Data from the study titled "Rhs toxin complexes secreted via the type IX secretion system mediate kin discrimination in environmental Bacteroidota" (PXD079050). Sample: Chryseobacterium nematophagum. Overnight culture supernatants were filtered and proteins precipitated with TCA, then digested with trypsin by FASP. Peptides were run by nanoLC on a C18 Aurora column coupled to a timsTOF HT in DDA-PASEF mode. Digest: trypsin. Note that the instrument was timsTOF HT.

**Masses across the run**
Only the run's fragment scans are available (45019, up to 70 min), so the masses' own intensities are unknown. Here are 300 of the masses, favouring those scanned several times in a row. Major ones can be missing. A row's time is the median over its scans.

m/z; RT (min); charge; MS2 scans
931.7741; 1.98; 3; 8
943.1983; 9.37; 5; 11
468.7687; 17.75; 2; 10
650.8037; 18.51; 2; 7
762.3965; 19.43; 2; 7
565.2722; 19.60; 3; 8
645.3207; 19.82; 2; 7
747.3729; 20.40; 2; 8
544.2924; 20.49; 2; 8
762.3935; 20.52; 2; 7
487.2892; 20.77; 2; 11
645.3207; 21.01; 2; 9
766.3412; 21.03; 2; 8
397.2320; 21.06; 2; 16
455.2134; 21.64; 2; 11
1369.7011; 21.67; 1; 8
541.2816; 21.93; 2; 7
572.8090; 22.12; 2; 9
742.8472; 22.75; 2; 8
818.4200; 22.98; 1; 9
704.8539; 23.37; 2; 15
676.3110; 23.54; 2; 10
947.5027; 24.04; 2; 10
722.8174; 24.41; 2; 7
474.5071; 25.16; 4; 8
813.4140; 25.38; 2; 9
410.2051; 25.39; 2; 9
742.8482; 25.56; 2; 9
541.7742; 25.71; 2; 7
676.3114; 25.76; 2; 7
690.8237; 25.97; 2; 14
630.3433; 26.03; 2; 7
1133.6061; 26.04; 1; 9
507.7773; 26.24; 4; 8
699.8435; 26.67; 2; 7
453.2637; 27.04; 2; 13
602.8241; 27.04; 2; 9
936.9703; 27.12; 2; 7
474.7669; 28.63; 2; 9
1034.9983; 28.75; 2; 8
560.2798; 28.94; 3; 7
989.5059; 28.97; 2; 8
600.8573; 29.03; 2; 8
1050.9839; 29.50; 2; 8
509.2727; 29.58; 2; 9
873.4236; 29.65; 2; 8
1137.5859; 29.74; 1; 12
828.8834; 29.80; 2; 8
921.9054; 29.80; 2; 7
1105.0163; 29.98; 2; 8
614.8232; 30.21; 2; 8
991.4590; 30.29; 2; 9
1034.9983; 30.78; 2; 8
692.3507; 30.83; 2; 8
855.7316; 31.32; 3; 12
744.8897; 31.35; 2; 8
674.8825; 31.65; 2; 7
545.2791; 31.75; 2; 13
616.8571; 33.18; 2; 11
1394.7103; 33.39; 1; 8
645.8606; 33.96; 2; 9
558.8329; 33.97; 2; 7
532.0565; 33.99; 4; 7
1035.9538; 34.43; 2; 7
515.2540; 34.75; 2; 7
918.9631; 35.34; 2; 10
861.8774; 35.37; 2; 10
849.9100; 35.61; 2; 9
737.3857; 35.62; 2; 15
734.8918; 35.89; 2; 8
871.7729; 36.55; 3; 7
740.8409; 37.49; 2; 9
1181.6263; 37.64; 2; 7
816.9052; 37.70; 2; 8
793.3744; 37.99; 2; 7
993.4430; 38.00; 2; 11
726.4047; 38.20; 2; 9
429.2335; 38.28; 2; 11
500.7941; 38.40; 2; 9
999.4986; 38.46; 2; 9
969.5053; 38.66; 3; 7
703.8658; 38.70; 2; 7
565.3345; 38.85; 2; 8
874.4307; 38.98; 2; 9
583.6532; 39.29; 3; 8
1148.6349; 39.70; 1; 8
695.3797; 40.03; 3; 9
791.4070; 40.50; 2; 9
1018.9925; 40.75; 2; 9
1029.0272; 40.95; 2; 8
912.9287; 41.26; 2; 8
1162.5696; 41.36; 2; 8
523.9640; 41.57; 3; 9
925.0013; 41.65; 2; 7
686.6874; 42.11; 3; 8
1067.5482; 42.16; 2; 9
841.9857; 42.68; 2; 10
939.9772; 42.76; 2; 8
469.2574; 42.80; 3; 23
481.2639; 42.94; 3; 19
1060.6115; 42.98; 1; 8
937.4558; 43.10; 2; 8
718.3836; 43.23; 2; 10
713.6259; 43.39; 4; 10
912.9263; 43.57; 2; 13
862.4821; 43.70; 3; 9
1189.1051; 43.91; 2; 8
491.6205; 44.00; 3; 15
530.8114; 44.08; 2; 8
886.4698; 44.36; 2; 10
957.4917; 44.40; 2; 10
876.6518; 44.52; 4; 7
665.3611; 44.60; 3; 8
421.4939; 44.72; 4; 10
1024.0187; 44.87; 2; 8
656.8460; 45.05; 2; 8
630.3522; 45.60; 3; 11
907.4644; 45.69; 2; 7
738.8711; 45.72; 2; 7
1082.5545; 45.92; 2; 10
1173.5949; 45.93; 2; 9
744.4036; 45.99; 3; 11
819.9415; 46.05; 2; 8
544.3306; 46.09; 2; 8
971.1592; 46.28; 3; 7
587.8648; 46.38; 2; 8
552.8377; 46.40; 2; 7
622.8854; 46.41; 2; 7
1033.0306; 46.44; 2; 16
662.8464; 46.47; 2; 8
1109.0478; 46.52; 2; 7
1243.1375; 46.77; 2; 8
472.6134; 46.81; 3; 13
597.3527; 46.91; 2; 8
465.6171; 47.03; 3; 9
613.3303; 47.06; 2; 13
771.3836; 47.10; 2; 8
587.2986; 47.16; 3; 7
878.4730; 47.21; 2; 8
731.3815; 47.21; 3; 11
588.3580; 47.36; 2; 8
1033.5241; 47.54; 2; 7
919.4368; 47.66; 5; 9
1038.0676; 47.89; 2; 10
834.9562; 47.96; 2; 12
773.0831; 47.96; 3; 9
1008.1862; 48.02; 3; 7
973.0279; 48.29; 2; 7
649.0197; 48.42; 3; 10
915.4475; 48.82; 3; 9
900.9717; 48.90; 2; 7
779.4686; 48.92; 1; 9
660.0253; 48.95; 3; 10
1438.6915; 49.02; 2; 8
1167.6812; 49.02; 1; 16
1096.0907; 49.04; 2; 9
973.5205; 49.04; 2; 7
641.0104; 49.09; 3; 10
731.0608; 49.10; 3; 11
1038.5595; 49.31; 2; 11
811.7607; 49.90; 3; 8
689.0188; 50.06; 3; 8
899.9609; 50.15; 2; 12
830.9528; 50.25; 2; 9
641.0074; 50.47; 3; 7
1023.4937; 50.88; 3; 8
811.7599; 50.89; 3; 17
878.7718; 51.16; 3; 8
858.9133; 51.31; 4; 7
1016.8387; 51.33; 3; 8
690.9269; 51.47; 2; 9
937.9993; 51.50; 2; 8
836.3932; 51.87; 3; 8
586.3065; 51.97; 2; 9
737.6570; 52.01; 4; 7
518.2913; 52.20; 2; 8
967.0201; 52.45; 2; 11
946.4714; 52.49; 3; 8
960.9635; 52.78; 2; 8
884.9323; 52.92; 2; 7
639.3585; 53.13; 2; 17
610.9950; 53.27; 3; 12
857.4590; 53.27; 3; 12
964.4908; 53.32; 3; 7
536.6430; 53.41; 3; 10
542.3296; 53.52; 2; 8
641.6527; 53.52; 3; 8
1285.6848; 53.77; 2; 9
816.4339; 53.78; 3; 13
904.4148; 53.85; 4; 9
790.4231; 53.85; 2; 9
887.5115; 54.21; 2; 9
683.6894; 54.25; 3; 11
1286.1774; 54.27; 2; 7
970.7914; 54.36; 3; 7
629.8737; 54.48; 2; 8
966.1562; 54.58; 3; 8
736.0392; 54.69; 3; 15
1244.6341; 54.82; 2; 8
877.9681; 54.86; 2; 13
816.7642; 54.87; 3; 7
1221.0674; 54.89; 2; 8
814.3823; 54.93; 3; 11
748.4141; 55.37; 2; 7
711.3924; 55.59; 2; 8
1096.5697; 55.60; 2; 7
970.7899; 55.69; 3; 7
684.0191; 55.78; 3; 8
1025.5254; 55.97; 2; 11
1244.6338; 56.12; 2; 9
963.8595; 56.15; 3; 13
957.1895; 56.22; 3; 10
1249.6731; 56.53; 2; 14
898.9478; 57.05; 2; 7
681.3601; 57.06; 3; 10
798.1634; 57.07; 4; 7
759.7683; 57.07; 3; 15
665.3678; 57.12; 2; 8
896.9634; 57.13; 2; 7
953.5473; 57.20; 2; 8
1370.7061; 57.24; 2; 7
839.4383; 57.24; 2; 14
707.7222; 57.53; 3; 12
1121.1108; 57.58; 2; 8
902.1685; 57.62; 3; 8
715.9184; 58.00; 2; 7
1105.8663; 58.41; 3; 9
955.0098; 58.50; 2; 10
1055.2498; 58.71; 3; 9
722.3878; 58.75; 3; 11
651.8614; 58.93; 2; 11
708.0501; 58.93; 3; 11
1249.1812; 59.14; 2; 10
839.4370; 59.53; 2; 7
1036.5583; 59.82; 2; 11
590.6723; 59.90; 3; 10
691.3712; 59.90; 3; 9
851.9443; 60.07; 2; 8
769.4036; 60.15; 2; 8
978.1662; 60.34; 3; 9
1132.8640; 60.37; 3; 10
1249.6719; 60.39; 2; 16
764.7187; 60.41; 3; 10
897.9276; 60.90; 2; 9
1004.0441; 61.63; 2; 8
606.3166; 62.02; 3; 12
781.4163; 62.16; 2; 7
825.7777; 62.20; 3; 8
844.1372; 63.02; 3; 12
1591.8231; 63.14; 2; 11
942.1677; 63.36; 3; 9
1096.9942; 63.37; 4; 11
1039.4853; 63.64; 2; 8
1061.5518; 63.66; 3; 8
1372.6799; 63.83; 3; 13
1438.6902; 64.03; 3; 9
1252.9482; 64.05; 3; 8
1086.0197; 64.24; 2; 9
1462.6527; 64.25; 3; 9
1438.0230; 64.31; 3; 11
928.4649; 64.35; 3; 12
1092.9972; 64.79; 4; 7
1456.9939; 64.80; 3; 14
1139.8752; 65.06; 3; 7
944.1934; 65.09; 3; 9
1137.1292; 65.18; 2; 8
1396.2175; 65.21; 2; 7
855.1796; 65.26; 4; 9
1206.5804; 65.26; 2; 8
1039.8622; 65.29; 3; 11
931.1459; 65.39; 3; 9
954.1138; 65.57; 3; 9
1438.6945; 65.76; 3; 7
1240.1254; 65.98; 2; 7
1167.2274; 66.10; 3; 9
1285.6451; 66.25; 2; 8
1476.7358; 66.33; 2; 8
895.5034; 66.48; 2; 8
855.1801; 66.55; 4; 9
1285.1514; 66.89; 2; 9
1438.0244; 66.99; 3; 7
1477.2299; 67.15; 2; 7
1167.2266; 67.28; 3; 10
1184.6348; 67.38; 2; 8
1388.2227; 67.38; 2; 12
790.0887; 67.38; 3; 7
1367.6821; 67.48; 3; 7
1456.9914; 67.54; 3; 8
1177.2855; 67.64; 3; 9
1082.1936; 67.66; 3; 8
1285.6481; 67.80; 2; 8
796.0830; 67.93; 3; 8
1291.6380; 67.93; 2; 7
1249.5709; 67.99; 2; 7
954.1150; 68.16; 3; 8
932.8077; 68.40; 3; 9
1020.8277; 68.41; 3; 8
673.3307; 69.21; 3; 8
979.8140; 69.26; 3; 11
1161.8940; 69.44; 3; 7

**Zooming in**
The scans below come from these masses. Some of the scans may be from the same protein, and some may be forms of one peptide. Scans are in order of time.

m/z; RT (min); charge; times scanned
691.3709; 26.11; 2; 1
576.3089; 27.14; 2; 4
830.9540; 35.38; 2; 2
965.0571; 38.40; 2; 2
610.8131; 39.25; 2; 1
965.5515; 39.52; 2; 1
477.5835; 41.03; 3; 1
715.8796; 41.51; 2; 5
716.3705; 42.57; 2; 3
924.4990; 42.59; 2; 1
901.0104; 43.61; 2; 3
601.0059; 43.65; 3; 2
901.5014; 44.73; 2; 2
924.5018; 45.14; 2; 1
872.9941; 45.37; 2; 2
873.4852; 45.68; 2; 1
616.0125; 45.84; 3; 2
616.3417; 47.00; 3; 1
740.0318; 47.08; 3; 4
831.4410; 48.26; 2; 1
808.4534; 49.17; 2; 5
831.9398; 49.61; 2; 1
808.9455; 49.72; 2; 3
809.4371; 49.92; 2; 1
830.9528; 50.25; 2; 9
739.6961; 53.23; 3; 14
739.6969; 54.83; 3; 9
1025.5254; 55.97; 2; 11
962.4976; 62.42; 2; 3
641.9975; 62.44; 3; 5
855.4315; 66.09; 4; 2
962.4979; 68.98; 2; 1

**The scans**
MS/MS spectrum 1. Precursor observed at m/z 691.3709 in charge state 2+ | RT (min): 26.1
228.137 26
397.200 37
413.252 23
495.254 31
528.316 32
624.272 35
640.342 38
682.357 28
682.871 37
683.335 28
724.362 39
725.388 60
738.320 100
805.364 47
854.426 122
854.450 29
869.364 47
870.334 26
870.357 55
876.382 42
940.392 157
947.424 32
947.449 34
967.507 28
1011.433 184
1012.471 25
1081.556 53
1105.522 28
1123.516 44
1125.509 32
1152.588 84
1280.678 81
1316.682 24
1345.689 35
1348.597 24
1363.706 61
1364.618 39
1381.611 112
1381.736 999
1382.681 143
Peak labels: 725.388 y7, 854.426 y8, 967.507 y9, 1081.556 y10, 1152.588 y11, 1280.678 y12, 528.316 b5, 682.357 parent-H2O++, 1381.736 parent
Sequence: TKANIQ[Deamidated]GTLGYSK
Certainty: confident, 99%
Source protein: DUF4403 family protein (D1632_02545, A0A3M7LI18)

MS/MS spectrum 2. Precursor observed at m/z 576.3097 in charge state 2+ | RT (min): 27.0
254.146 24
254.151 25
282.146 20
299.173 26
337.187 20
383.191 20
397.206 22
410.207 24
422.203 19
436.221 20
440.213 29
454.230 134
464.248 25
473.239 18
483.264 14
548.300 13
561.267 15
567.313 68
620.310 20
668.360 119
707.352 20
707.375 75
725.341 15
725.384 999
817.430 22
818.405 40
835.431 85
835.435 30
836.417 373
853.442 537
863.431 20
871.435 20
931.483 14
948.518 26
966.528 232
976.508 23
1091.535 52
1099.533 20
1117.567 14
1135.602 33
Peak labels: 397.206 y3, 454.230 y4, 567.313 y5, 668.360 y6, 725.384 y7, 853.442 y8, 966.528 y9, 299.173 b3, 436.221 y4-H2O, 707.375 y7-H2O, 835.431 y8-H2O, 836.417 y8-NH3, 948.518 y9-H2O, 282.146 b3-NH3, 410.207 b4-NH3
Sequence: ANIQGTLGYSK
Certainty: confident, 99%
Source protein: DUF4403 family protein (D1632_02545, A0A3M7LI18)

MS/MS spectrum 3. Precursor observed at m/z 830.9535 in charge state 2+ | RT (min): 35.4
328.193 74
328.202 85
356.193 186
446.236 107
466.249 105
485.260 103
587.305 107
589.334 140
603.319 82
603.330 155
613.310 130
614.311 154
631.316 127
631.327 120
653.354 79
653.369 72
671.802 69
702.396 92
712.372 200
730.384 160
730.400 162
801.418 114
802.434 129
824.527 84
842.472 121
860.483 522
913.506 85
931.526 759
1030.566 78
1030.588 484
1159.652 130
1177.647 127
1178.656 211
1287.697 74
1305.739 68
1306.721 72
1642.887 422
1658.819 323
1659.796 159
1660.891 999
Peak labels: 589.334 y6, 860.483 y9, 931.526 y10, 1030.588 y11, 1177.647 y12, 1305.739 y13, 653.369 y13++, 802.434 y17++, 356.193 b5, 631.316 b7, 730.384 b8, 801.418 b9, 842.472 y9-H2O, 913.506 y10-H2O, 1159.652 y12-H2O, 1287.697 y13-H2O, 466.249 b6-H2O, 613.310 b7-H2O, 712.372 b8-H2O, 702.396 a8, 1660.891 parent, 446.236 internal GLQF
Sequence: GGAGLQFVAASIANSGLK
Certainty: fairly confident, 90%
Source protein: DUF4403 family protein (D1632_02545, A0A3M7LI18)

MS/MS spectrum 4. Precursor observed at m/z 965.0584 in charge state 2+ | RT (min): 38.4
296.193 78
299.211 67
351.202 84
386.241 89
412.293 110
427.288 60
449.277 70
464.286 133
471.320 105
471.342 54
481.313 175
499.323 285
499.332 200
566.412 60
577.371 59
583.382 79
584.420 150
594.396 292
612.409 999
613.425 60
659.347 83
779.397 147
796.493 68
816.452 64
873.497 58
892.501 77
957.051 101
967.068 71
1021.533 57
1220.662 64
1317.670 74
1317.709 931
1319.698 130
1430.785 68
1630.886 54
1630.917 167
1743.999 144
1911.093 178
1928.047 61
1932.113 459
Peak labels: 449.277 y4, 779.397 y7, 1220.662 y11, 1317.709 y12, 659.347 y12++, 1430.785 y13, 1630.886 y15, 1743.999 y16, 299.211 b3, 386.241 b4, 499.323 b5, 612.409 b6, 796.493 b8, 481.313 b5-H2O, 594.396 b6-H2O, 584.420 a6
Sequence: GKISILPSLQLSQDSSKK
Certainty: confident, 99%
Source protein: DUF4403 family protein (D1632_02545, A0A3M7LI18)

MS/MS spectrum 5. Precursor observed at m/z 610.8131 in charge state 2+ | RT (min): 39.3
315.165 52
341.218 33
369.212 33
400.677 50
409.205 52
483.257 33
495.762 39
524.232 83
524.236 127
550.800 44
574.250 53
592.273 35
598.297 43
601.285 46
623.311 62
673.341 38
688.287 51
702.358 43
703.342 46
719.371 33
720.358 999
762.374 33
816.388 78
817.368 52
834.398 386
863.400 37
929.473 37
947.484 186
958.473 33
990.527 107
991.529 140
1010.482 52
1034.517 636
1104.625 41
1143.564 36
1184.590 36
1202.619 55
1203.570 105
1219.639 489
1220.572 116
Peak labels: 409.205 y3, 524.236 y4, 623.311 y5, 720.358 y6, 834.398 y7, 947.484 y8, 1034.517 y9, 816.388 y7-H2O, 817.368 y7-NH3, 929.473 y8-H2O, 369.212 b4-H2O, 483.257 b5-H2O, 315.165 internal SLN, 574.250 internal PVN[Deamidated]FD
Sequence: SVSLNPVN[Deamidated]FDK
Certainty: confident, 99%
Source protein: DUF4403 family protein (D1632_02545, A0A3M7LI18)

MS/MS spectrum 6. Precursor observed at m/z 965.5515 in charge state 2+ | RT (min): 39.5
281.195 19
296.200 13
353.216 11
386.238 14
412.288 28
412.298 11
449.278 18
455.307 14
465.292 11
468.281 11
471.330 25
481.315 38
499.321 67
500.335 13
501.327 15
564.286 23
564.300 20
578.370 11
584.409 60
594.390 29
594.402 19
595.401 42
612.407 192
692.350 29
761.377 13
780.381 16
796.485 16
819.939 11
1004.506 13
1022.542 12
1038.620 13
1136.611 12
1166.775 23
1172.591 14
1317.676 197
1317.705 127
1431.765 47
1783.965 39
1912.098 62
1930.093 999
Relative to scan 4, this peptide measures about 0.99 Da heavier. The peaks in common include that scan's b4, b5, b6, b8 and y4. Shifted by that mass: scan 4's y13 to 1431.765.
Peak labels: 449.278 y4, 564.300 y5, 692.350 y6, 1431.765 y13, 386.238 b4, 499.321 b5, 612.407 b6, 796.485 b8, 1038.620 b10, 1783.965 b17, 761.377 y7-H2O, 1004.506 y9-NH3, 281.195 b3-H2O, 481.315 b5-H2O, 594.402 b6-H2O, 819.939 b16-NH3++, 471.330 a5, 584.409 a6
Sequence: GKISILPSLQ[Deamidated]LSQDSSKK
Certainty: fairly confident, 90%
Could also be: GKISILPSLQLSQDSSKK isolated at M+1 [doubtful, 5%]
Source protein: DUF4403 family protein (D1632_02545, A0A3M7LI18)

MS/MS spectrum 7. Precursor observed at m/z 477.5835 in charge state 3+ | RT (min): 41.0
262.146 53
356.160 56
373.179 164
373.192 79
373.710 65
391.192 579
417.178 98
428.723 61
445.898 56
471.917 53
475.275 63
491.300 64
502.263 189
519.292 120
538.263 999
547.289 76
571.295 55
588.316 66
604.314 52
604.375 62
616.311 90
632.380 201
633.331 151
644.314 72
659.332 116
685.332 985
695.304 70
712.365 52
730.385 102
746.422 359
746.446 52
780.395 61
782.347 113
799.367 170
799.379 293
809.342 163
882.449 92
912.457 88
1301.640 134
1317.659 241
Peak labels: 262.146 y2, 391.192 y3, 538.263 y4, 685.332 y5, 799.379 y6, 912.457 y7, 1317.659 y10, 659.332 y10++, 519.292 b4, 632.380 b5, 746.422 b6, 373.710 b6++, 373.179 y3-H2O, 782.347 y6-NH3, 502.263 b4-NH3, 491.300 a4, 471.917 parent-NH3+++
Sequence: IKYNINFFESR
Certainty: confident, 99%
Source protein: DUF4403 family protein (D1632_02545, A0A3M7LI18)

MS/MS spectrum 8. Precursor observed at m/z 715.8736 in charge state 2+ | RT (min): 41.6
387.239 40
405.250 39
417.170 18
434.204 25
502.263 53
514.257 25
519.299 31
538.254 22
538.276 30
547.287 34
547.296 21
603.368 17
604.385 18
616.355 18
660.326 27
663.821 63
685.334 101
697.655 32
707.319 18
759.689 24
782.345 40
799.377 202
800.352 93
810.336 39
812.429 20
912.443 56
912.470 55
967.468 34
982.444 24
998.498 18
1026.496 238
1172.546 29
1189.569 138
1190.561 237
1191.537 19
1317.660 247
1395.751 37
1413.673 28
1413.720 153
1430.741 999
The same neutral mass as scan 7, in a different charge state. The peaks in common include that scan's b4, y4, y5, y6, y7 and y10.
Peak labels: 538.254 y4, 685.334 y5, 799.377 y6, 912.470 y7, 1026.496 y8, 1189.569 y9, 1317.660 y10, 405.250 b3, 519.299 b4, 782.345 y6-NH3, 1172.546 y9-NH3, 387.239 b3-H2O, 502.263 b4-NH3, 1430.741 parent
Sequence: IKYNINFFESR
Certainty: confident, 99%
Source protein: DUF4403 family protein (D1632_02545, A0A3M7LI18)

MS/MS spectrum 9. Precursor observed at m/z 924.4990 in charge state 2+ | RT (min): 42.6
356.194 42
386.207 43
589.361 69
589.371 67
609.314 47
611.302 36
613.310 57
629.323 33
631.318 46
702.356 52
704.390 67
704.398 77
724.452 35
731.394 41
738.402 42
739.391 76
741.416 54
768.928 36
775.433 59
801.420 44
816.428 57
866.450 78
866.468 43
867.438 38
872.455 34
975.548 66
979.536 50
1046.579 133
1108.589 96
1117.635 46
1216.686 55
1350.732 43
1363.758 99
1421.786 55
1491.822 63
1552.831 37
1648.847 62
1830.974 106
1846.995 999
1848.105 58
Peak labels: 589.371 y6, 704.390 y7, 775.433 y8, 975.548 y10, 1046.579 y11, 1117.635 y12, 1216.686 y13, 1363.758 y14, 1491.822 y15, 356.194 b5, 631.318 b7, 801.420 b9, 872.455 b10, 613.310 b7-H2O, 1846.995 parent
Sequence: GGAGLQFVAASIAN[Deamidated]SGLKGK isolated at M+1
Certainty: fairly confident, 90%
Source protein: DUF4403 family protein (D1632_02545, A0A3M7LI18)

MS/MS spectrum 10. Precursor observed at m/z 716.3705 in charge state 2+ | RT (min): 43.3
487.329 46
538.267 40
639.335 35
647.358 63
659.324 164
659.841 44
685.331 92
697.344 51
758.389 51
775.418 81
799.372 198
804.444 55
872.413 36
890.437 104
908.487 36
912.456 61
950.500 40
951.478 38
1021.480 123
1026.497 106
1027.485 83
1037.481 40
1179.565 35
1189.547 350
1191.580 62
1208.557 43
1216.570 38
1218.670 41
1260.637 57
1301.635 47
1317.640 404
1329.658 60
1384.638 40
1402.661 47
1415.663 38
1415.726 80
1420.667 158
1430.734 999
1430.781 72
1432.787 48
Peak labels: 538.267 y4, 685.331 y5, 799.372 y6, 912.456 y7, 1026.497 y8, 1189.547 y9, 1317.640 y10, 659.324 y10++, 1430.734 parent
Sequence: IKYNINFFESR isolated at M+1
Certainty: leaning, 80%
Could also be: another sequence or form [doubtful, 20%]
Source protein: DUF4403 family protein (D1632_02545, A0A3M7LI18), if the peptide is right

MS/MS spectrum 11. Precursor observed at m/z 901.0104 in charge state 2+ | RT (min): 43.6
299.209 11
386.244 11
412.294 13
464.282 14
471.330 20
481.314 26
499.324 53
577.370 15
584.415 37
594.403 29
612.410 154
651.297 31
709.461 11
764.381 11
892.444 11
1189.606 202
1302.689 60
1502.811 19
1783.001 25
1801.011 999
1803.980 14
Relative to scan 4, this peptide measures about 128.10 Da lighter. Recurring here: that scan's b3, b4, b5 and b6. Shifted by that mass: scan 4's y7 to 651.297 (y6 here), y12 to 1189.606 (y11 here), y13 to 1302.689 (y12 here), y15 to 1502.811 (y14 here).
Peak labels: 651.297 y6, 764.381 y7, 892.444 y8, 1189.606 y11, 1302.689 y12, 1502.811 y14, 299.209 b3, 386.244 b4, 499.324 b5, 612.410 b6, 709.461 b7, 481.314 b5-H2O, 594.403 b6-H2O, 471.330 a5, 584.415 a6, 1801.011 parent
Sequence: GKISILPSLQLSQDSSK
Certainty: confident, 99%
Source protein: DUF4403 family protein (D1632_02545, A0A3M7LI18)

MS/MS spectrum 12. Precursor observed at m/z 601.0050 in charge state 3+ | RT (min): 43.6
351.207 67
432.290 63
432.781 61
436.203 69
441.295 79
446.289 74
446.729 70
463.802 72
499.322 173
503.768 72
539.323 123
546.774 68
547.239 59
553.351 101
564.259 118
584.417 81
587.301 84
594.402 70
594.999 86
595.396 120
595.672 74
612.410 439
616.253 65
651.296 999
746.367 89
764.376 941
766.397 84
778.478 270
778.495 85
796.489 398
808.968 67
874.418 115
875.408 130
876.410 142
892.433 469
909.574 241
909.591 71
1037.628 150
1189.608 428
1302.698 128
Same neutral mass as scan 11, in a different charge state and at about the same time. Recurring here: that scan's b5, b6, y6, y7, y8, y11 and y12.
Peak labels: 436.203 y4, 564.259 y5, 651.296 y6, 764.376 y7, 892.433 y8, 446.729 y8++, 546.774 y10++, 1189.608 y11, 1302.698 y12, 499.322 b5, 612.410 b6, 796.489 b8, 909.574 b9, 1037.628 b10, 547.239 y5-NH3, 746.367 y7-H2O, 874.418 y8-H2O, 875.408 y8-NH3, 594.402 b6-H2O, 778.478 b8-H2O, 446.289 b9-H2O++, 594.999 parent-H2O+++, 876.410 y8-NH3 iso1
Sequence: GKISILPSLQLSQDSSK
Certainty: confident, 99%
Source protein: DUF4403 family protein (D1632_02545, A0A3M7LI18)

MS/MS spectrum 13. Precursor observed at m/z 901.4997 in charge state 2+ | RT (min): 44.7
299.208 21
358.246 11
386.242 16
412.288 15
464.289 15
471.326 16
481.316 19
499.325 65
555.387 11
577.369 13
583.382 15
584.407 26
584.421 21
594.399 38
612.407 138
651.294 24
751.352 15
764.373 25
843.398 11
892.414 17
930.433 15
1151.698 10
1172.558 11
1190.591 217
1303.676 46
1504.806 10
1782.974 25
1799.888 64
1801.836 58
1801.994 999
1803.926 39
Against scan 11, this peptide measures about 0.98 Da heavier. Recurring here: scan 11's b3, b4, b5, b6, y6 and y7. Shifted by that mass: scan 11's y11 to 1190.591, y12 to 1303.676.
Peak labels: 651.294 y6, 764.373 y7, 1190.591 y11, 1303.676 y12, 299.208 b3, 386.242 b4, 499.325 b5, 612.407 b6, 1151.698 b11, 481.316 b5-H2O, 594.399 b6-H2O, 358.246 a4, 471.326 a5, 1801.994 parent
Sequence: GKISILPSLQ[Deamidated]LSQDSSK
Certainty: fairly confident, 85%
Could also be: another sequence or form [doubtful, 15%]
Source protein: DUF4403 family protein (D1632_02545, A0A3M7LI18)

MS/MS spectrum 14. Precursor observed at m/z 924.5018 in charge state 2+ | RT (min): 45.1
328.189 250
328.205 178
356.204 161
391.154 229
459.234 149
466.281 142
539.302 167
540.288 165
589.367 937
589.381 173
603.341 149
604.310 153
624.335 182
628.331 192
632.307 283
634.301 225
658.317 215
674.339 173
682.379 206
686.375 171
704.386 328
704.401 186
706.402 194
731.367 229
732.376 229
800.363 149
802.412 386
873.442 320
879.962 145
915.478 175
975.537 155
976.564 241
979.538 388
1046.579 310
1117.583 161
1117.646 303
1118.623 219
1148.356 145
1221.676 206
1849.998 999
Peak labels: 589.367 y6, 704.401 y7, 975.537 y10, 1046.579 y11, 682.379 y14++, 632.307 b7, 731.367 b8, 802.412 b9, 873.442 b10, 686.375 y7-H2O, 604.310 a7, 915.478 parent-H2O++
Sequence: GGAGLQ[Deamidated]FVAASIAN[Deamidated]SGLKGK
Certainty: leaning, 80%
Could also be: another sequence or form [doubtful, 20%]
Source protein: DUF4403 family protein (D1632_02545, A0A3M7LI18), if the peptide is right

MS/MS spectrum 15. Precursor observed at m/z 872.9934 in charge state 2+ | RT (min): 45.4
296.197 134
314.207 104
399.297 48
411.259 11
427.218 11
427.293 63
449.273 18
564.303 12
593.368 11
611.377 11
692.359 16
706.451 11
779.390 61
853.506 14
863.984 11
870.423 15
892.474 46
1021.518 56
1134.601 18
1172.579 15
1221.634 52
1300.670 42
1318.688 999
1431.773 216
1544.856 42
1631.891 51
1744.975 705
Relative to scan 6, the neutral mass is about 185.12 Da lighter. Shared peaks include that scan's y4, y5, y6 and y13. Shifted by that mass: that scan's b5 to 314.207 (b3 here), b6 to 427.293 (b4 here), b8 to 611.377 (b6 here), b10 to 853.506 (b8 here).
Peak labels: 449.273 y4, 564.303 y5, 692.359 y6, 779.390 y7, 892.474 y8, 1021.518 y9, 1134.601 y10, 1221.634 y11, 1318.688 y12, 1431.773 y13, 1544.856 y14, 1631.891 y15, 314.207 b3, 427.293 b4, 611.377 b6, 853.506 b8, 1300.670 y12-H2O, 296.197 b3-H2O, 593.368 b6-H2O, 706.451 b7-H2O, 399.297 a4, 863.984 parent-H2O++, 1744.975 parent, 411.259 internal SILP, 427.218 internal PSLQ[Deamidated]
Sequence: ISILPSLQ[Deamidated]LSQDSSKK
Certainty: confident, 99%
Source protein: DUF4403 family protein (D1632_02545, A0A3M7LI18)

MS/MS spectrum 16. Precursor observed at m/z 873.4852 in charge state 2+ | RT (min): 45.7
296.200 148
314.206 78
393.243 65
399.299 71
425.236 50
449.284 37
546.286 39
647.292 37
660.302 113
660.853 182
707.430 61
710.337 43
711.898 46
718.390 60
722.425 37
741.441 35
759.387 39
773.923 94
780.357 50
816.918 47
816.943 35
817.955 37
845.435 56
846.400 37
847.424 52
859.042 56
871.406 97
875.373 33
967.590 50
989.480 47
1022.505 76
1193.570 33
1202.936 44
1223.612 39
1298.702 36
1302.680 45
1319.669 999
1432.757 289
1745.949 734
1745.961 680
Compared with scan 15, the neutral mass is about 0.98 Da heavier. The peaks in common include scan 15's b3. Moved by the same mass: that scan's y9 to 1022.505, y12 to 1319.669, y13 to 1432.757.
Peak labels: 1022.505 y9, 1319.669 y12, 1432.757 y13, 816.943 y15++, 314.206 b3, 546.286 y5-H2O, 296.200 b3-H2O, 1745.961 parent
Sequence: ISILPSLQ[Deamidated]LSQ[Deamidated]DSSKK
Certainty: tentative, 55%
Could also be: another sequence or form [tentative, 45%]
Source protein: DUF4403 family protein (D1632_02545, A0A3M7LI18), if the peptide is right

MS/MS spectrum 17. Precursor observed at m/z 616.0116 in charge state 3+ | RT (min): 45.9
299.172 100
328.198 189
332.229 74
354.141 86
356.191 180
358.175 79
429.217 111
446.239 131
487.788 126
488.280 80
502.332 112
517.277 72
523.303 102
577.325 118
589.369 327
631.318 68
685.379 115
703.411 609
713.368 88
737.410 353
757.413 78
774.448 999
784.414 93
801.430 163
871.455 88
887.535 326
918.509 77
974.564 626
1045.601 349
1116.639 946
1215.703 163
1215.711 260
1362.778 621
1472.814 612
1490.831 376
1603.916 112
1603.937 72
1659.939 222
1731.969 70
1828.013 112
Relative to scan 3, the neutral mass is about 185.12 Da heavier. Recurring here: scan 3's b5, b7 and b9. Shifted by that mass: scan 3's y6 to 774.448 (y8 here), y9 to 1045.601 (y11 here), y10 to 1116.639 (y12 here), y11 to 1215.703 (y13 here), y12 to 1362.778 (y14 here).
Peak labels: 332.229 y3, 502.332 y5, 589.369 y6, 703.411 y7, 774.448 y8, 887.535 y9, 974.564 y10, 487.788 y10++, 1045.601 y11, 523.303 y11++, 1116.639 y12, 1215.703 y13, 1362.778 y14, 1490.831 y15, 1603.916 y16, 1731.969 y18, 356.191 b5, 631.318 b7, 801.430 b9, 757.413 y8-NH3, 1472.814 y15-H2O, 737.410 y15-NH3++, 713.368 b8-NH3, 328.198 a5, 299.172 internal GLQ, 446.239 internal GLQF
Sequence: GGAGLQFVAASIANSGLKGK
Certainty: confident, 99%
Source protein: DUF4403 family protein (D1632_02545, A0A3M7LI18)

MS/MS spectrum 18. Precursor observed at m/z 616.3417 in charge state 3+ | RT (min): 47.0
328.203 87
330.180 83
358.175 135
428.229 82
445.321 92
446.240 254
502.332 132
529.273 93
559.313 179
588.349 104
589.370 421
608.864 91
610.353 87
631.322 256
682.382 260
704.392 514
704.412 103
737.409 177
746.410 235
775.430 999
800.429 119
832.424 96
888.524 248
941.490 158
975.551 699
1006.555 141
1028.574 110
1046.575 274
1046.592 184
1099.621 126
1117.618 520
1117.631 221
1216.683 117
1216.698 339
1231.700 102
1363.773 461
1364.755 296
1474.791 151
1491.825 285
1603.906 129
Compared with scan 17, the neutral mass is about 0.99 Da heavier. Recurring here: that scan's b7, y5 and y6. Shifted by that mass: scan 17's y7 to 704.392, y8 to 775.430, y9 to 888.524, y10 to 975.551, y11 to 1046.592.
Peak labels: 445.321 y4, 502.332 y5, 589.370 y6, 704.392 y7, 775.430 y8, 888.524 y9, 975.551 y10, 1046.592 y11, 1117.618 y12, 559.313 y12++, 1216.683 y13, 1363.773 y14, 682.382 y14++, 1491.825 y15, 746.410 y15++, 631.322 b7, 1028.574 y11-H2O, 1099.621 y12-H2O, 1474.791 y15-NH3, 737.409 y15-H2O++, 941.490 b11-H2O, 446.240 internal GLQF
Sequence: GGAGLQFVAASIAN[Deamidated]SGLKGK
Certainty: confident, 99%
Source protein: DUF4403 family protein (D1632_02545, A0A3M7LI18)

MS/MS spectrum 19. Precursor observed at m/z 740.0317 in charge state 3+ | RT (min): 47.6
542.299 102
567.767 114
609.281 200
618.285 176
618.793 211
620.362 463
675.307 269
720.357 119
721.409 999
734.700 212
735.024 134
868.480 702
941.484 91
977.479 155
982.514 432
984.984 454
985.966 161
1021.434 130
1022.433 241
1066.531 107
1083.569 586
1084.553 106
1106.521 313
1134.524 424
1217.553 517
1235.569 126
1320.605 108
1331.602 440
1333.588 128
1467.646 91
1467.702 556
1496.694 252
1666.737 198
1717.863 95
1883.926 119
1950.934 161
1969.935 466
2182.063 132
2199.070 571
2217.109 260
Peak labels: 620.362 y6, 721.409 y7, 868.480 y8, 982.514 y9, 1083.569 y10, 941.484 y17++, 984.984 y18++, 1021.434 b9, 1134.524 b10, 567.767 b10++, 1235.569 b11, 618.285 b11++, 675.307 b12++, 1496.694 b13, 1066.531 y10-NH3, 1717.863 y16-NH3, 1950.934 y18-H2O, 1217.553 b11-H2O, 609.281 b11-H2O++, 1331.602 b12-H2O, 1666.737 b15-H2O, 1106.521 a10, 1022.433 b9 iso1
Sequence: TFSFDHQTGITNFTSSVSLK isolated at M+1
Certainty: fairly confident, 90%
Source protein: DUF4403 family protein (D1632_02545, A0A3M7LI18)

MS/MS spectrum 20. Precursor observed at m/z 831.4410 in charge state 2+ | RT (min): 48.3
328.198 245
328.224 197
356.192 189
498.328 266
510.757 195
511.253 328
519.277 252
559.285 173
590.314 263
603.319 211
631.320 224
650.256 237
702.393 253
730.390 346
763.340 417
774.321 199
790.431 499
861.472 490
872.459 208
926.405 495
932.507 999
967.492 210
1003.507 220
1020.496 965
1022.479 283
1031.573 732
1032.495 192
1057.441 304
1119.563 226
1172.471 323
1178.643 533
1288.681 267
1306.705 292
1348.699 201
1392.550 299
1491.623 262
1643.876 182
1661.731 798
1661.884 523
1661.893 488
Relative to scan 3, this peptide measures about 0.98 Da heavier. The peaks in common include scan 3's b5, b7 and b8. Shifted by that mass: scan 3's y6 to 590.314, y9 to 861.472, y10 to 932.507, y11 to 1031.573, y12 to 1178.643.
Peak labels: 519.277 y5, 590.314 y6, 790.431 y8, 861.472 y9, 932.507 y10, 1031.573 y11, 1178.643 y12, 1306.705 y13, 356.192 b5, 631.320 b7, 730.390 b8, 872.459 b10, 1288.681 y13-H2O, 328.198 a5, 702.393 a8, 1661.884 parent
Sequence: GGAGLQFVAASIAN[Deamidated]SGLK
Certainty: fairly confident, 85%
Could also be: another sequence or form [doubtful, 15%]
Source protein: DUF4403 family protein (D1632_02545, A0A3M7LI18)

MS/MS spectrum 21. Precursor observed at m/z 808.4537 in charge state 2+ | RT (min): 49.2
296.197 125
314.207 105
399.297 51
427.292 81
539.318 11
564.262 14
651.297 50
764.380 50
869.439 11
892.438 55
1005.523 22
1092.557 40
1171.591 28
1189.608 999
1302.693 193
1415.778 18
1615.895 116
Against scan 12, this peptide measures about 185.10 Da lighter. The peaks in common include that scan's y5, y6, y7, y8, y11 and y12.
Peak labels: 564.262 y5, 651.297 y6, 764.380 y7, 892.438 y8, 1005.523 y9, 1092.557 y10, 1189.608 y11, 1302.693 y12, 1415.778 y13, 314.207 b3, 427.292 b4, 1171.591 y11-H2O, 296.197 b3-H2O, 399.297 a4, 1615.895 parent, 539.318 internal PSLQL
Sequence: ISILPSLQLSQDSSK
Certainty: confident, 99%
Source protein: DUF4403 family protein (D1632_02545, A0A3M7LI18)

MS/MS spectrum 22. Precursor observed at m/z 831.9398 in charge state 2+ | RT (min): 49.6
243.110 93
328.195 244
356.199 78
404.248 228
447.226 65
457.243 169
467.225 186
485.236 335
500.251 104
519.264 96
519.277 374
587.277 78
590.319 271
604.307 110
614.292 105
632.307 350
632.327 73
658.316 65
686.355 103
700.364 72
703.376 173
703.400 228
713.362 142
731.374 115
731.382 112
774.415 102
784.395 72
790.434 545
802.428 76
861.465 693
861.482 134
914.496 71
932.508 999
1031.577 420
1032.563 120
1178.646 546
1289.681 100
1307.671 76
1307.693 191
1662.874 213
Against scan 20, this peptide measures about 1.00 Da heavier. Recurring here: scan 20's b5, y5, y6, y8, y9, y10, y11 and y12. Shifted by that mass: that scan's b7 to 632.307, b8 to 731.374, y13 to 1307.693.
Peak labels: 404.248 y4, 519.277 y5, 590.319 y6, 703.400 y7, 790.434 y8, 861.465 y9, 932.508 y10, 1031.577 y11, 1178.646 y12, 1307.693 y13, 243.110 b4, 356.199 b5, 485.236 b6, 632.307 b7, 731.374 b8, 914.496 y10-H2O, 1289.681 y13-H2O, 467.225 b6-H2O, 614.292 b7-H2O, 713.362 b8-H2O, 784.395 b9-H2O, 457.243 a6, 604.307 a7, 703.376 a8, 1662.874 parent, 447.226 internal GLQ[Deamidated]F
Sequence: GGAGLQ[Deamidated]FVAASIAN[Deamidated]SGLK
Certainty: confident, 99%
Source protein: DUF4403 family protein (D1632_02545, A0A3M7LI18)

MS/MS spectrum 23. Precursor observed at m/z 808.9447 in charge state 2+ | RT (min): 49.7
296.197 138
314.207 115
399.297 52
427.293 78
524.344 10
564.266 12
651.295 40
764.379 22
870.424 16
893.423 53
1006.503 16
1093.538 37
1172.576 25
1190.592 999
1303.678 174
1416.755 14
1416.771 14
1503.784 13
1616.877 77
Against scan 21, this peptide measures about 0.98 Da heavier. Recurring here: scan 21's b3, b4, y5, y6 and y7. Moved by the same mass: scan 21's y8 to 893.423, y9 to 1006.503, y10 to 1093.538, y11 to 1190.592, y12 to 1303.678.
Peak labels: 564.266 y5, 651.295 y6, 764.379 y7, 893.423 y8, 1006.503 y9, 1093.538 y10, 1190.592 y11, 1303.678 y12, 1416.755 y13, 1503.784 y14, 314.207 b3, 427.293 b4, 524.344 b5, 1172.576 y11-H2O, 296.197 b3-H2O, 399.297 a4, 1616.877 parent
Sequence: ISILPSLQ[Deamidated]LSQDSSK
Certainty: confident, 99%
Source protein: DUF4403 family protein (D1632_02545, A0A3M7LI18)

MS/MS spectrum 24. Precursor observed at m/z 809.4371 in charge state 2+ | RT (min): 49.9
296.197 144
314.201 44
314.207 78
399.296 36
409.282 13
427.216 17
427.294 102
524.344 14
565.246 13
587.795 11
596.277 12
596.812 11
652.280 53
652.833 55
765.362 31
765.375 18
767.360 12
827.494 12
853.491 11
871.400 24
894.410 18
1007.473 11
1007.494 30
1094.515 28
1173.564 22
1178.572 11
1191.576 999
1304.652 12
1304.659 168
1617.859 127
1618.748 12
Against scan 23, the neutral mass is about 0.98 Da heavier. The peaks in common include that scan's b3, b4 and b5. Shifted by that mass: that scan's y5 to 565.246, y6 to 652.280, y7 to 765.362, y8 to 894.410, y9 to 1007.494.
Peak labels: 565.246 y5, 652.280 y6, 765.362 y7, 894.410 y8, 1007.494 y9, 1094.515 y10, 1191.576 y11, 1304.659 y12, 652.833 y12++, 314.207 b3, 427.294 b4, 524.344 b5, 1173.564 y11-H2O, 296.197 b3-H2O, 409.282 b4-H2O, 399.296 a4, 1617.859 parent, 427.216 internal PSLQ[Deamidated]
Sequence: ISILPSLQ[Deamidated]LSQ[Deamidated]DSSK
Certainty: confident, 99%
Source protein: DUF4403 family protein (D1632_02545, A0A3M7LI18)

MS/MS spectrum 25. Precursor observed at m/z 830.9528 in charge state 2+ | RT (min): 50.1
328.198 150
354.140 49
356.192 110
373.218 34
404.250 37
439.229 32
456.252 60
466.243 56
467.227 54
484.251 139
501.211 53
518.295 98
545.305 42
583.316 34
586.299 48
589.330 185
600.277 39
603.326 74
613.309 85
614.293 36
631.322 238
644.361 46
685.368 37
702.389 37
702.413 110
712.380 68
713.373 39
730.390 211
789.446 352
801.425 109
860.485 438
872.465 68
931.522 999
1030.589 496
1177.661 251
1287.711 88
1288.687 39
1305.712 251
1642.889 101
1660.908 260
The same precursor as scan 3, but 15 min later. The peaks in common include that scan's b8, b9, y6, y9, y10, y11, y12 and y13.
Peak labels: 404.250 y4, 518.295 y5, 589.330 y6, 702.413 y7, 789.446 y8, 860.485 y9, 931.522 y10, 1030.589 y11, 1177.661 y12, 1305.712 y13, 356.192 b5, 484.251 b6, 631.322 b7, 730.390 b8, 801.425 b9, 872.465 b10, 1287.711 y13-H2O, 1288.687 y13-NH3, 644.361 y13-H2O++, 466.243 b6-H2O, 467.227 b6-NH3, 613.309 b7-H2O, 614.293 b7-NH3, 712.380 b8-H2O, 328.198 a5, 603.326 a7, 702.389 a8, 1660.908 parent
Sequence: GGAGLQFVAASIANSGLK
Certainty: confident, 99%
Source protein: DUF4403 family protein (D1632_02545, A0A3M7LI18)

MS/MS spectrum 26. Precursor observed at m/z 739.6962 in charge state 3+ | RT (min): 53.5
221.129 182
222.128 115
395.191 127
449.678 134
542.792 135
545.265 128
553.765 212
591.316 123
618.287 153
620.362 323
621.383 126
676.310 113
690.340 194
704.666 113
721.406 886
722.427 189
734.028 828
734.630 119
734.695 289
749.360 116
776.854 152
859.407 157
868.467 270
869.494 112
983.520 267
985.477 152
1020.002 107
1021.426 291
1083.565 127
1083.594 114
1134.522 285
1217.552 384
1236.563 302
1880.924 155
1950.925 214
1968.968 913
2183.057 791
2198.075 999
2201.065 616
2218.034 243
Peak labels: 620.362 y6, 721.406 y7, 868.467 y8, 1083.565 y10, 1968.968 y18, 1021.426 b9, 1134.522 b10, 618.287 b11++, 859.407 y16-NH3++, 1950.925 y18-H2O, 1217.552 b11-H2O, 221.129 a2, 734.028 parent-NH3+++
Sequence: TFSFDHQTGITNFTSSVSLK
Certainty: fairly confident, 90%
Source protein: DUF4403 family protein (D1632_02545, A0A3M7LI18)

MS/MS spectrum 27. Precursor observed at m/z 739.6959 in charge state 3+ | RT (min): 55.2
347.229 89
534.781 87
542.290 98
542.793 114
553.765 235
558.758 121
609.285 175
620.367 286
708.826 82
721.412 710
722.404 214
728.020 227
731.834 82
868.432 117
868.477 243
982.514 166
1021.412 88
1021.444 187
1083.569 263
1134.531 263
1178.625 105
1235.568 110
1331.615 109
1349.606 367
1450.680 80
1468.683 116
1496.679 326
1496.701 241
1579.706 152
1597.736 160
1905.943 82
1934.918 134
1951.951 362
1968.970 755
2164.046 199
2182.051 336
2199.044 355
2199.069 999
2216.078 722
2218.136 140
Same precursor as scan 26, but 2 min later. The peaks in common include that scan's b9, b10, y6, y7, y8, y10 and y18.
Peak labels: 347.229 y3, 620.367 y6, 721.412 y7, 868.477 y8, 982.514 y9, 1083.569 y10, 542.290 y10++, 1968.970 y18, 1021.444 b9, 1134.531 b10, 1235.568 b11, 1349.606 b12, 1496.679 b13, 1597.736 b14, 1178.625 y11-H2O, 1951.951 y18-NH3, 558.758 b10-H2O++, 609.285 b11-H2O++, 1331.615 b12-H2O, 1579.706 b14-H2O, 1468.683 a13, 542.793 y10++ iso1
Sequence: TFSFDHQTGITNFTSSVSLK
Certainty: fairly confident, 90%
Source protein: DUF4403 family protein (D1632_02545, A0A3M7LI18)

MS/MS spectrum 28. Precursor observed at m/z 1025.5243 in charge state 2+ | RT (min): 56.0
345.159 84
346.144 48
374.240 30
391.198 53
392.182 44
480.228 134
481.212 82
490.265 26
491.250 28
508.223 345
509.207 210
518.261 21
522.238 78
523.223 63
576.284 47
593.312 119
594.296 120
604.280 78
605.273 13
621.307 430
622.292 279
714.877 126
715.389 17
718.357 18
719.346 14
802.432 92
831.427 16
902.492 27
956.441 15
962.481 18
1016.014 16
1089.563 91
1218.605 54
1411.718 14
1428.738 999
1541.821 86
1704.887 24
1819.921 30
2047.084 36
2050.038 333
Peak labels: 374.240 y3, 802.432 y7, 1089.563 y10, 1218.605 y11, 1428.738 y13, 714.877 y13++, 1541.821 y14, 1704.887 y15, 1819.921 y16, 346.144 b3, 509.207 b4, 622.292 b5, 719.346 b6, 1411.718 y13-NH3, 604.280 b5-H2O, 605.273 b5-NH3, 481.212 a4, 594.296 a5, 2050.038 parent, 392.182 internal N[Deamidated]YI, 491.250 internal VN[Deamidated]YI
Sequence: MVN[Deamidated]YIPIEGMVSQNVLNK
Certainty: fairly confident, 90%
Could also be: MVNYIPIEGMVSQNVLNK isolated at M+1 [doubtful, 10%]
Source protein: DUF4403 family protein (D1632_02545, A0A3M7LI18)

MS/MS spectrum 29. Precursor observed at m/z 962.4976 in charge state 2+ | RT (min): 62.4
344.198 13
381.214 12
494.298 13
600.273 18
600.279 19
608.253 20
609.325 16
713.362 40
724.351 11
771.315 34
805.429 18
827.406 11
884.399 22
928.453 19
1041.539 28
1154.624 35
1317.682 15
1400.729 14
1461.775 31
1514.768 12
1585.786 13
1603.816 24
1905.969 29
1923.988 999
Peak labels: 381.214 y3, 494.298 y4, 609.325 y5, 724.351 y6, 1461.775 y12, 600.279 b5, 713.362 b6, 827.406 b7, 1923.988 parent
Sequence: LSDFHINFILDDISFK
Certainty: fairly confident, 90%
Source protein: DUF4403 family protein (D1632_02545, A0A3M7LI18)

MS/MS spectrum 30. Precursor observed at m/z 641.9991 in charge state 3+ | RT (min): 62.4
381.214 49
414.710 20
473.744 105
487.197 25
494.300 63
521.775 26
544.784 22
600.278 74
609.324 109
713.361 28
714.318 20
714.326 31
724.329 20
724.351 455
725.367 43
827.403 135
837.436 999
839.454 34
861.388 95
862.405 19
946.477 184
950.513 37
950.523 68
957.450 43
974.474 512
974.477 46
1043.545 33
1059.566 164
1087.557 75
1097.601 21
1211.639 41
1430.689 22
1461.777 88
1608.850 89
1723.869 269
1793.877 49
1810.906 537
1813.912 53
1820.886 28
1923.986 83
Same neutral mass as scan 29, in a different charge state and at about the same time. The peaks in common include scan 29's b5, b6, b7, y3, y4, y5, y6 and y12.
Peak labels: 381.214 y3, 494.300 y4, 609.324 y5, 724.351 y6, 837.436 y7, 950.523 y8, 1211.639 y10, 1461.777 y12, 1608.850 y13, 1723.869 y14, 1810.906 y15, 600.278 b5, 713.361 b6, 827.403 b7, 974.474 b8, 1087.557 b9, 1430.689 b12, 1793.877 y15-NH3, 957.450 b8-NH3, 946.477 a8, 1059.566 a9, 1923.986 parent, 487.197 internal SDFH
Sequence: LSDFHINFILDDISFK
Certainty: confident, 99%
Source protein: DUF4403 family protein (D1632_02545, A0A3M7LI18)

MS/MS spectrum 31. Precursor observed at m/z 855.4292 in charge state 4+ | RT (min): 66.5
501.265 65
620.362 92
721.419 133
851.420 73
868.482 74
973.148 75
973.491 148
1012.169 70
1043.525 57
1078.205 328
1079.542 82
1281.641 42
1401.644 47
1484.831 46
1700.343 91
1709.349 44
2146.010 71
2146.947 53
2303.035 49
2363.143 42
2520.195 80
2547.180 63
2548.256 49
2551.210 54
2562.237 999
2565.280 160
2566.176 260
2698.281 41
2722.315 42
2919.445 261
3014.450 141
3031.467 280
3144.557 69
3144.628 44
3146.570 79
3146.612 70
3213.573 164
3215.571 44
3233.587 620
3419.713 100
Peak labels: 620.362 y6, 721.419 y7, 868.482 y8, 2722.315 y24, 973.491 y26+++, 1078.205 y29+++, 501.265 b5, 2551.210 b23, 2698.281 b24, 3014.450 y27-H2O, 3215.571 y29-NH3
Sequence: SVSLNPVNFDKTFSFDHQ[Deamidated]TGITNFTSSVSLK
Certainty: doubtful, 20%
Could also be: SVSLNPVN[Deamidated]FDKTFSFDHQTGITNFTSSVSLK [doubtful, 15%]; SVSLNPVNFDKTFSFDHQTGITNFTSSVSLK isolated at M+1 [doubtful, 10%]; SVSLNPVNFDKTFSFDHQTGITN[Deamidated]FTSSVSLK [doubtful, 10%]; another sequence or form [tentative, 45%]
Source protein: DUF4403 family protein (D1632_02545, A0A3M7LI18), if the peptide is right

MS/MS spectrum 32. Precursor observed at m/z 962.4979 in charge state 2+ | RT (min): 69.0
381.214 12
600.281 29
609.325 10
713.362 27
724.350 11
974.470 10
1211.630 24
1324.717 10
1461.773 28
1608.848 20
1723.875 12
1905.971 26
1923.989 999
The same precursor as scan 29, but 7 min later. The peaks in common include scan 29's b5, b6, y3, y5, y6 and y12.
Peak labels: 381.214 y3, 609.325 y5, 724.350 y6, 1211.630 y10, 1324.717 y11, 1461.773 y12, 1608.848 y13, 1723.875 y14, 600.281 b5, 713.362 b6, 974.470 b8, 1923.989 parent
Sequence: LSDFHINFILDDISFK
Certainty: confident, 99%
Source protein: DUF4403 family protein (D1632_02545, A0A3M7LI18)

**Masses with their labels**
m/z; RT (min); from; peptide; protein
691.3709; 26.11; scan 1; TKANIQ[Deamidated]GTLGYSK; DUF4403 family protein (A0A3M7LI18)
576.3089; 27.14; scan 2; ANIQGTLGYSK; DUF4403 family protein (A0A3M7LI18)
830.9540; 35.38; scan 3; GGAGLQFVAASIANSGLK; DUF4403 family protein (A0A3M7LI18)
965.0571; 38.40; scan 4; GKISILPSLQLSQDSSKK; DUF4403 family protein (A0A3M7LI18)
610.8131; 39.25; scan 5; SVSLNPVN[Deamidated]FDK; DUF4403 family protein (A0A3M7LI18)
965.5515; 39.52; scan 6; GKISILPSLQ[Deamidated]LSQDSSKK; DUF4403 family protein (A0A3M7LI18)
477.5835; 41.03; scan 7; IKYNINFFESR; DUF4403 family protein (A0A3M7LI18)
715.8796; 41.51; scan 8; IKYNINFFESR; DUF4403 family protein (A0A3M7LI18)
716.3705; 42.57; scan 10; IKYNINFFESR isolated at M+1 (uncertain); DUF4403 family protein (A0A3M7LI18), if the peptide is right
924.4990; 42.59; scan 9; GGAGLQFVAASIAN[Deamidated]SGLKGK isolated at M+1; DUF4403 family protein (A0A3M7LI18)
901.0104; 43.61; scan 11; GKISILPSLQLSQDSSK; DUF4403 family protein (A0A3M7LI18)
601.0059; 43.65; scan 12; GKISILPSLQLSQDSSK; DUF4403 family protein (A0A3M7LI18)
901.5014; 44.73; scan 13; GKISILPSLQ[Deamidated]LSQDSSK; DUF4403 family protein (A0A3M7LI18)
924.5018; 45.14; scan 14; GGAGLQ[Deamidated]FVAASIAN[Deamidated]SGLKGK (uncertain); DUF4403 family protein (A0A3M7LI18), if the peptide is right
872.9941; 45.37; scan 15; ISILPSLQ[Deamidated]LSQDSSKK; DUF4403 family protein (A0A3M7LI18)
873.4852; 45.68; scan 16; ISILPSLQ[Deamidated]LSQ[Deamidated]DSSKK (uncertain); DUF4403 family protein (A0A3M7LI18), if the peptide is right
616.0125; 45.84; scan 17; GGAGLQFVAASIANSGLKGK; DUF4403 family protein (A0A3M7LI18)
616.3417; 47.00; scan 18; GGAGLQFVAASIAN[Deamidated]SGLKGK; DUF4403 family protein (A0A3M7LI18)
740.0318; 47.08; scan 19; TFSFDHQTGITNFTSSVSLK isolated at M+1; DUF4403 family protein (A0A3M7LI18)
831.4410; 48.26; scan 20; GGAGLQFVAASIAN[Deamidated]SGLK; DUF4403 family protein (A0A3M7LI18)
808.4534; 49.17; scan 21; ISILPSLQLSQDSSK; DUF4403 family protein (A0A3M7LI18)
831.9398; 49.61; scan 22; GGAGLQ[Deamidated]FVAASIAN[Deamidated]SGLK; DUF4403 family protein (A0A3M7LI18)
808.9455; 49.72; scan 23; ISILPSLQ[Deamidated]LSQDSSK; DUF4403 family protein (A0A3M7LI18)
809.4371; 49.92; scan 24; ISILPSLQ[Deamidated]LSQ[Deamidated]DSSK; DUF4403 family protein (A0A3M7LI18)
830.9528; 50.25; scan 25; GGAGLQFVAASIANSGLK; DUF4403 family protein (A0A3M7LI18)
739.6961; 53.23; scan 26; TFSFDHQTGITNFTSSVSLK; DUF4403 family protein (A0A3M7LI18)
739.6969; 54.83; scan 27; TFSFDHQTGITNFTSSVSLK; DUF4403 family protein (A0A3M7LI18)
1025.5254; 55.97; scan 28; MVN[Deamidated]YIPIEGMVSQNVLNK; DUF4403 family protein (A0A3M7LI18)
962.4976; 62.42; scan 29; LSDFHINFILDDISFK; DUF4403 family protein (A0A3M7LI18)
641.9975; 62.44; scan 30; LSDFHINFILDDISFK; DUF4403 family protein (A0A3M7LI18)
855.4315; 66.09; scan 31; SVSLNPVNFDKTFSFDHQ[Deamidated]TGITNFTSSVSLK (only a guess); DUF4403 family protein (A0A3M7LI18), if the peptide is right
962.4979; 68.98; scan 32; LSDFHINFILDDISFK; DUF4403 family protein (A0A3M7LI18)

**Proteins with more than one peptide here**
- Scans 1, 2, 3, 4, 5, 6, 7, 8, 9, 11, 12, 13, 15, 17, 18, 19, 20, 21, 22, 23, 24, 25, 26, 27, 28, 29, 30 and 32: 13 peptides of DUF4403 family protein (D1632_02545, A0A3M7LI18). These scans cover residues 167-184, 198-228, 235-274 and 364-399 of its 443 residues. Scans 10, 14, 16 and 31 may belong here too.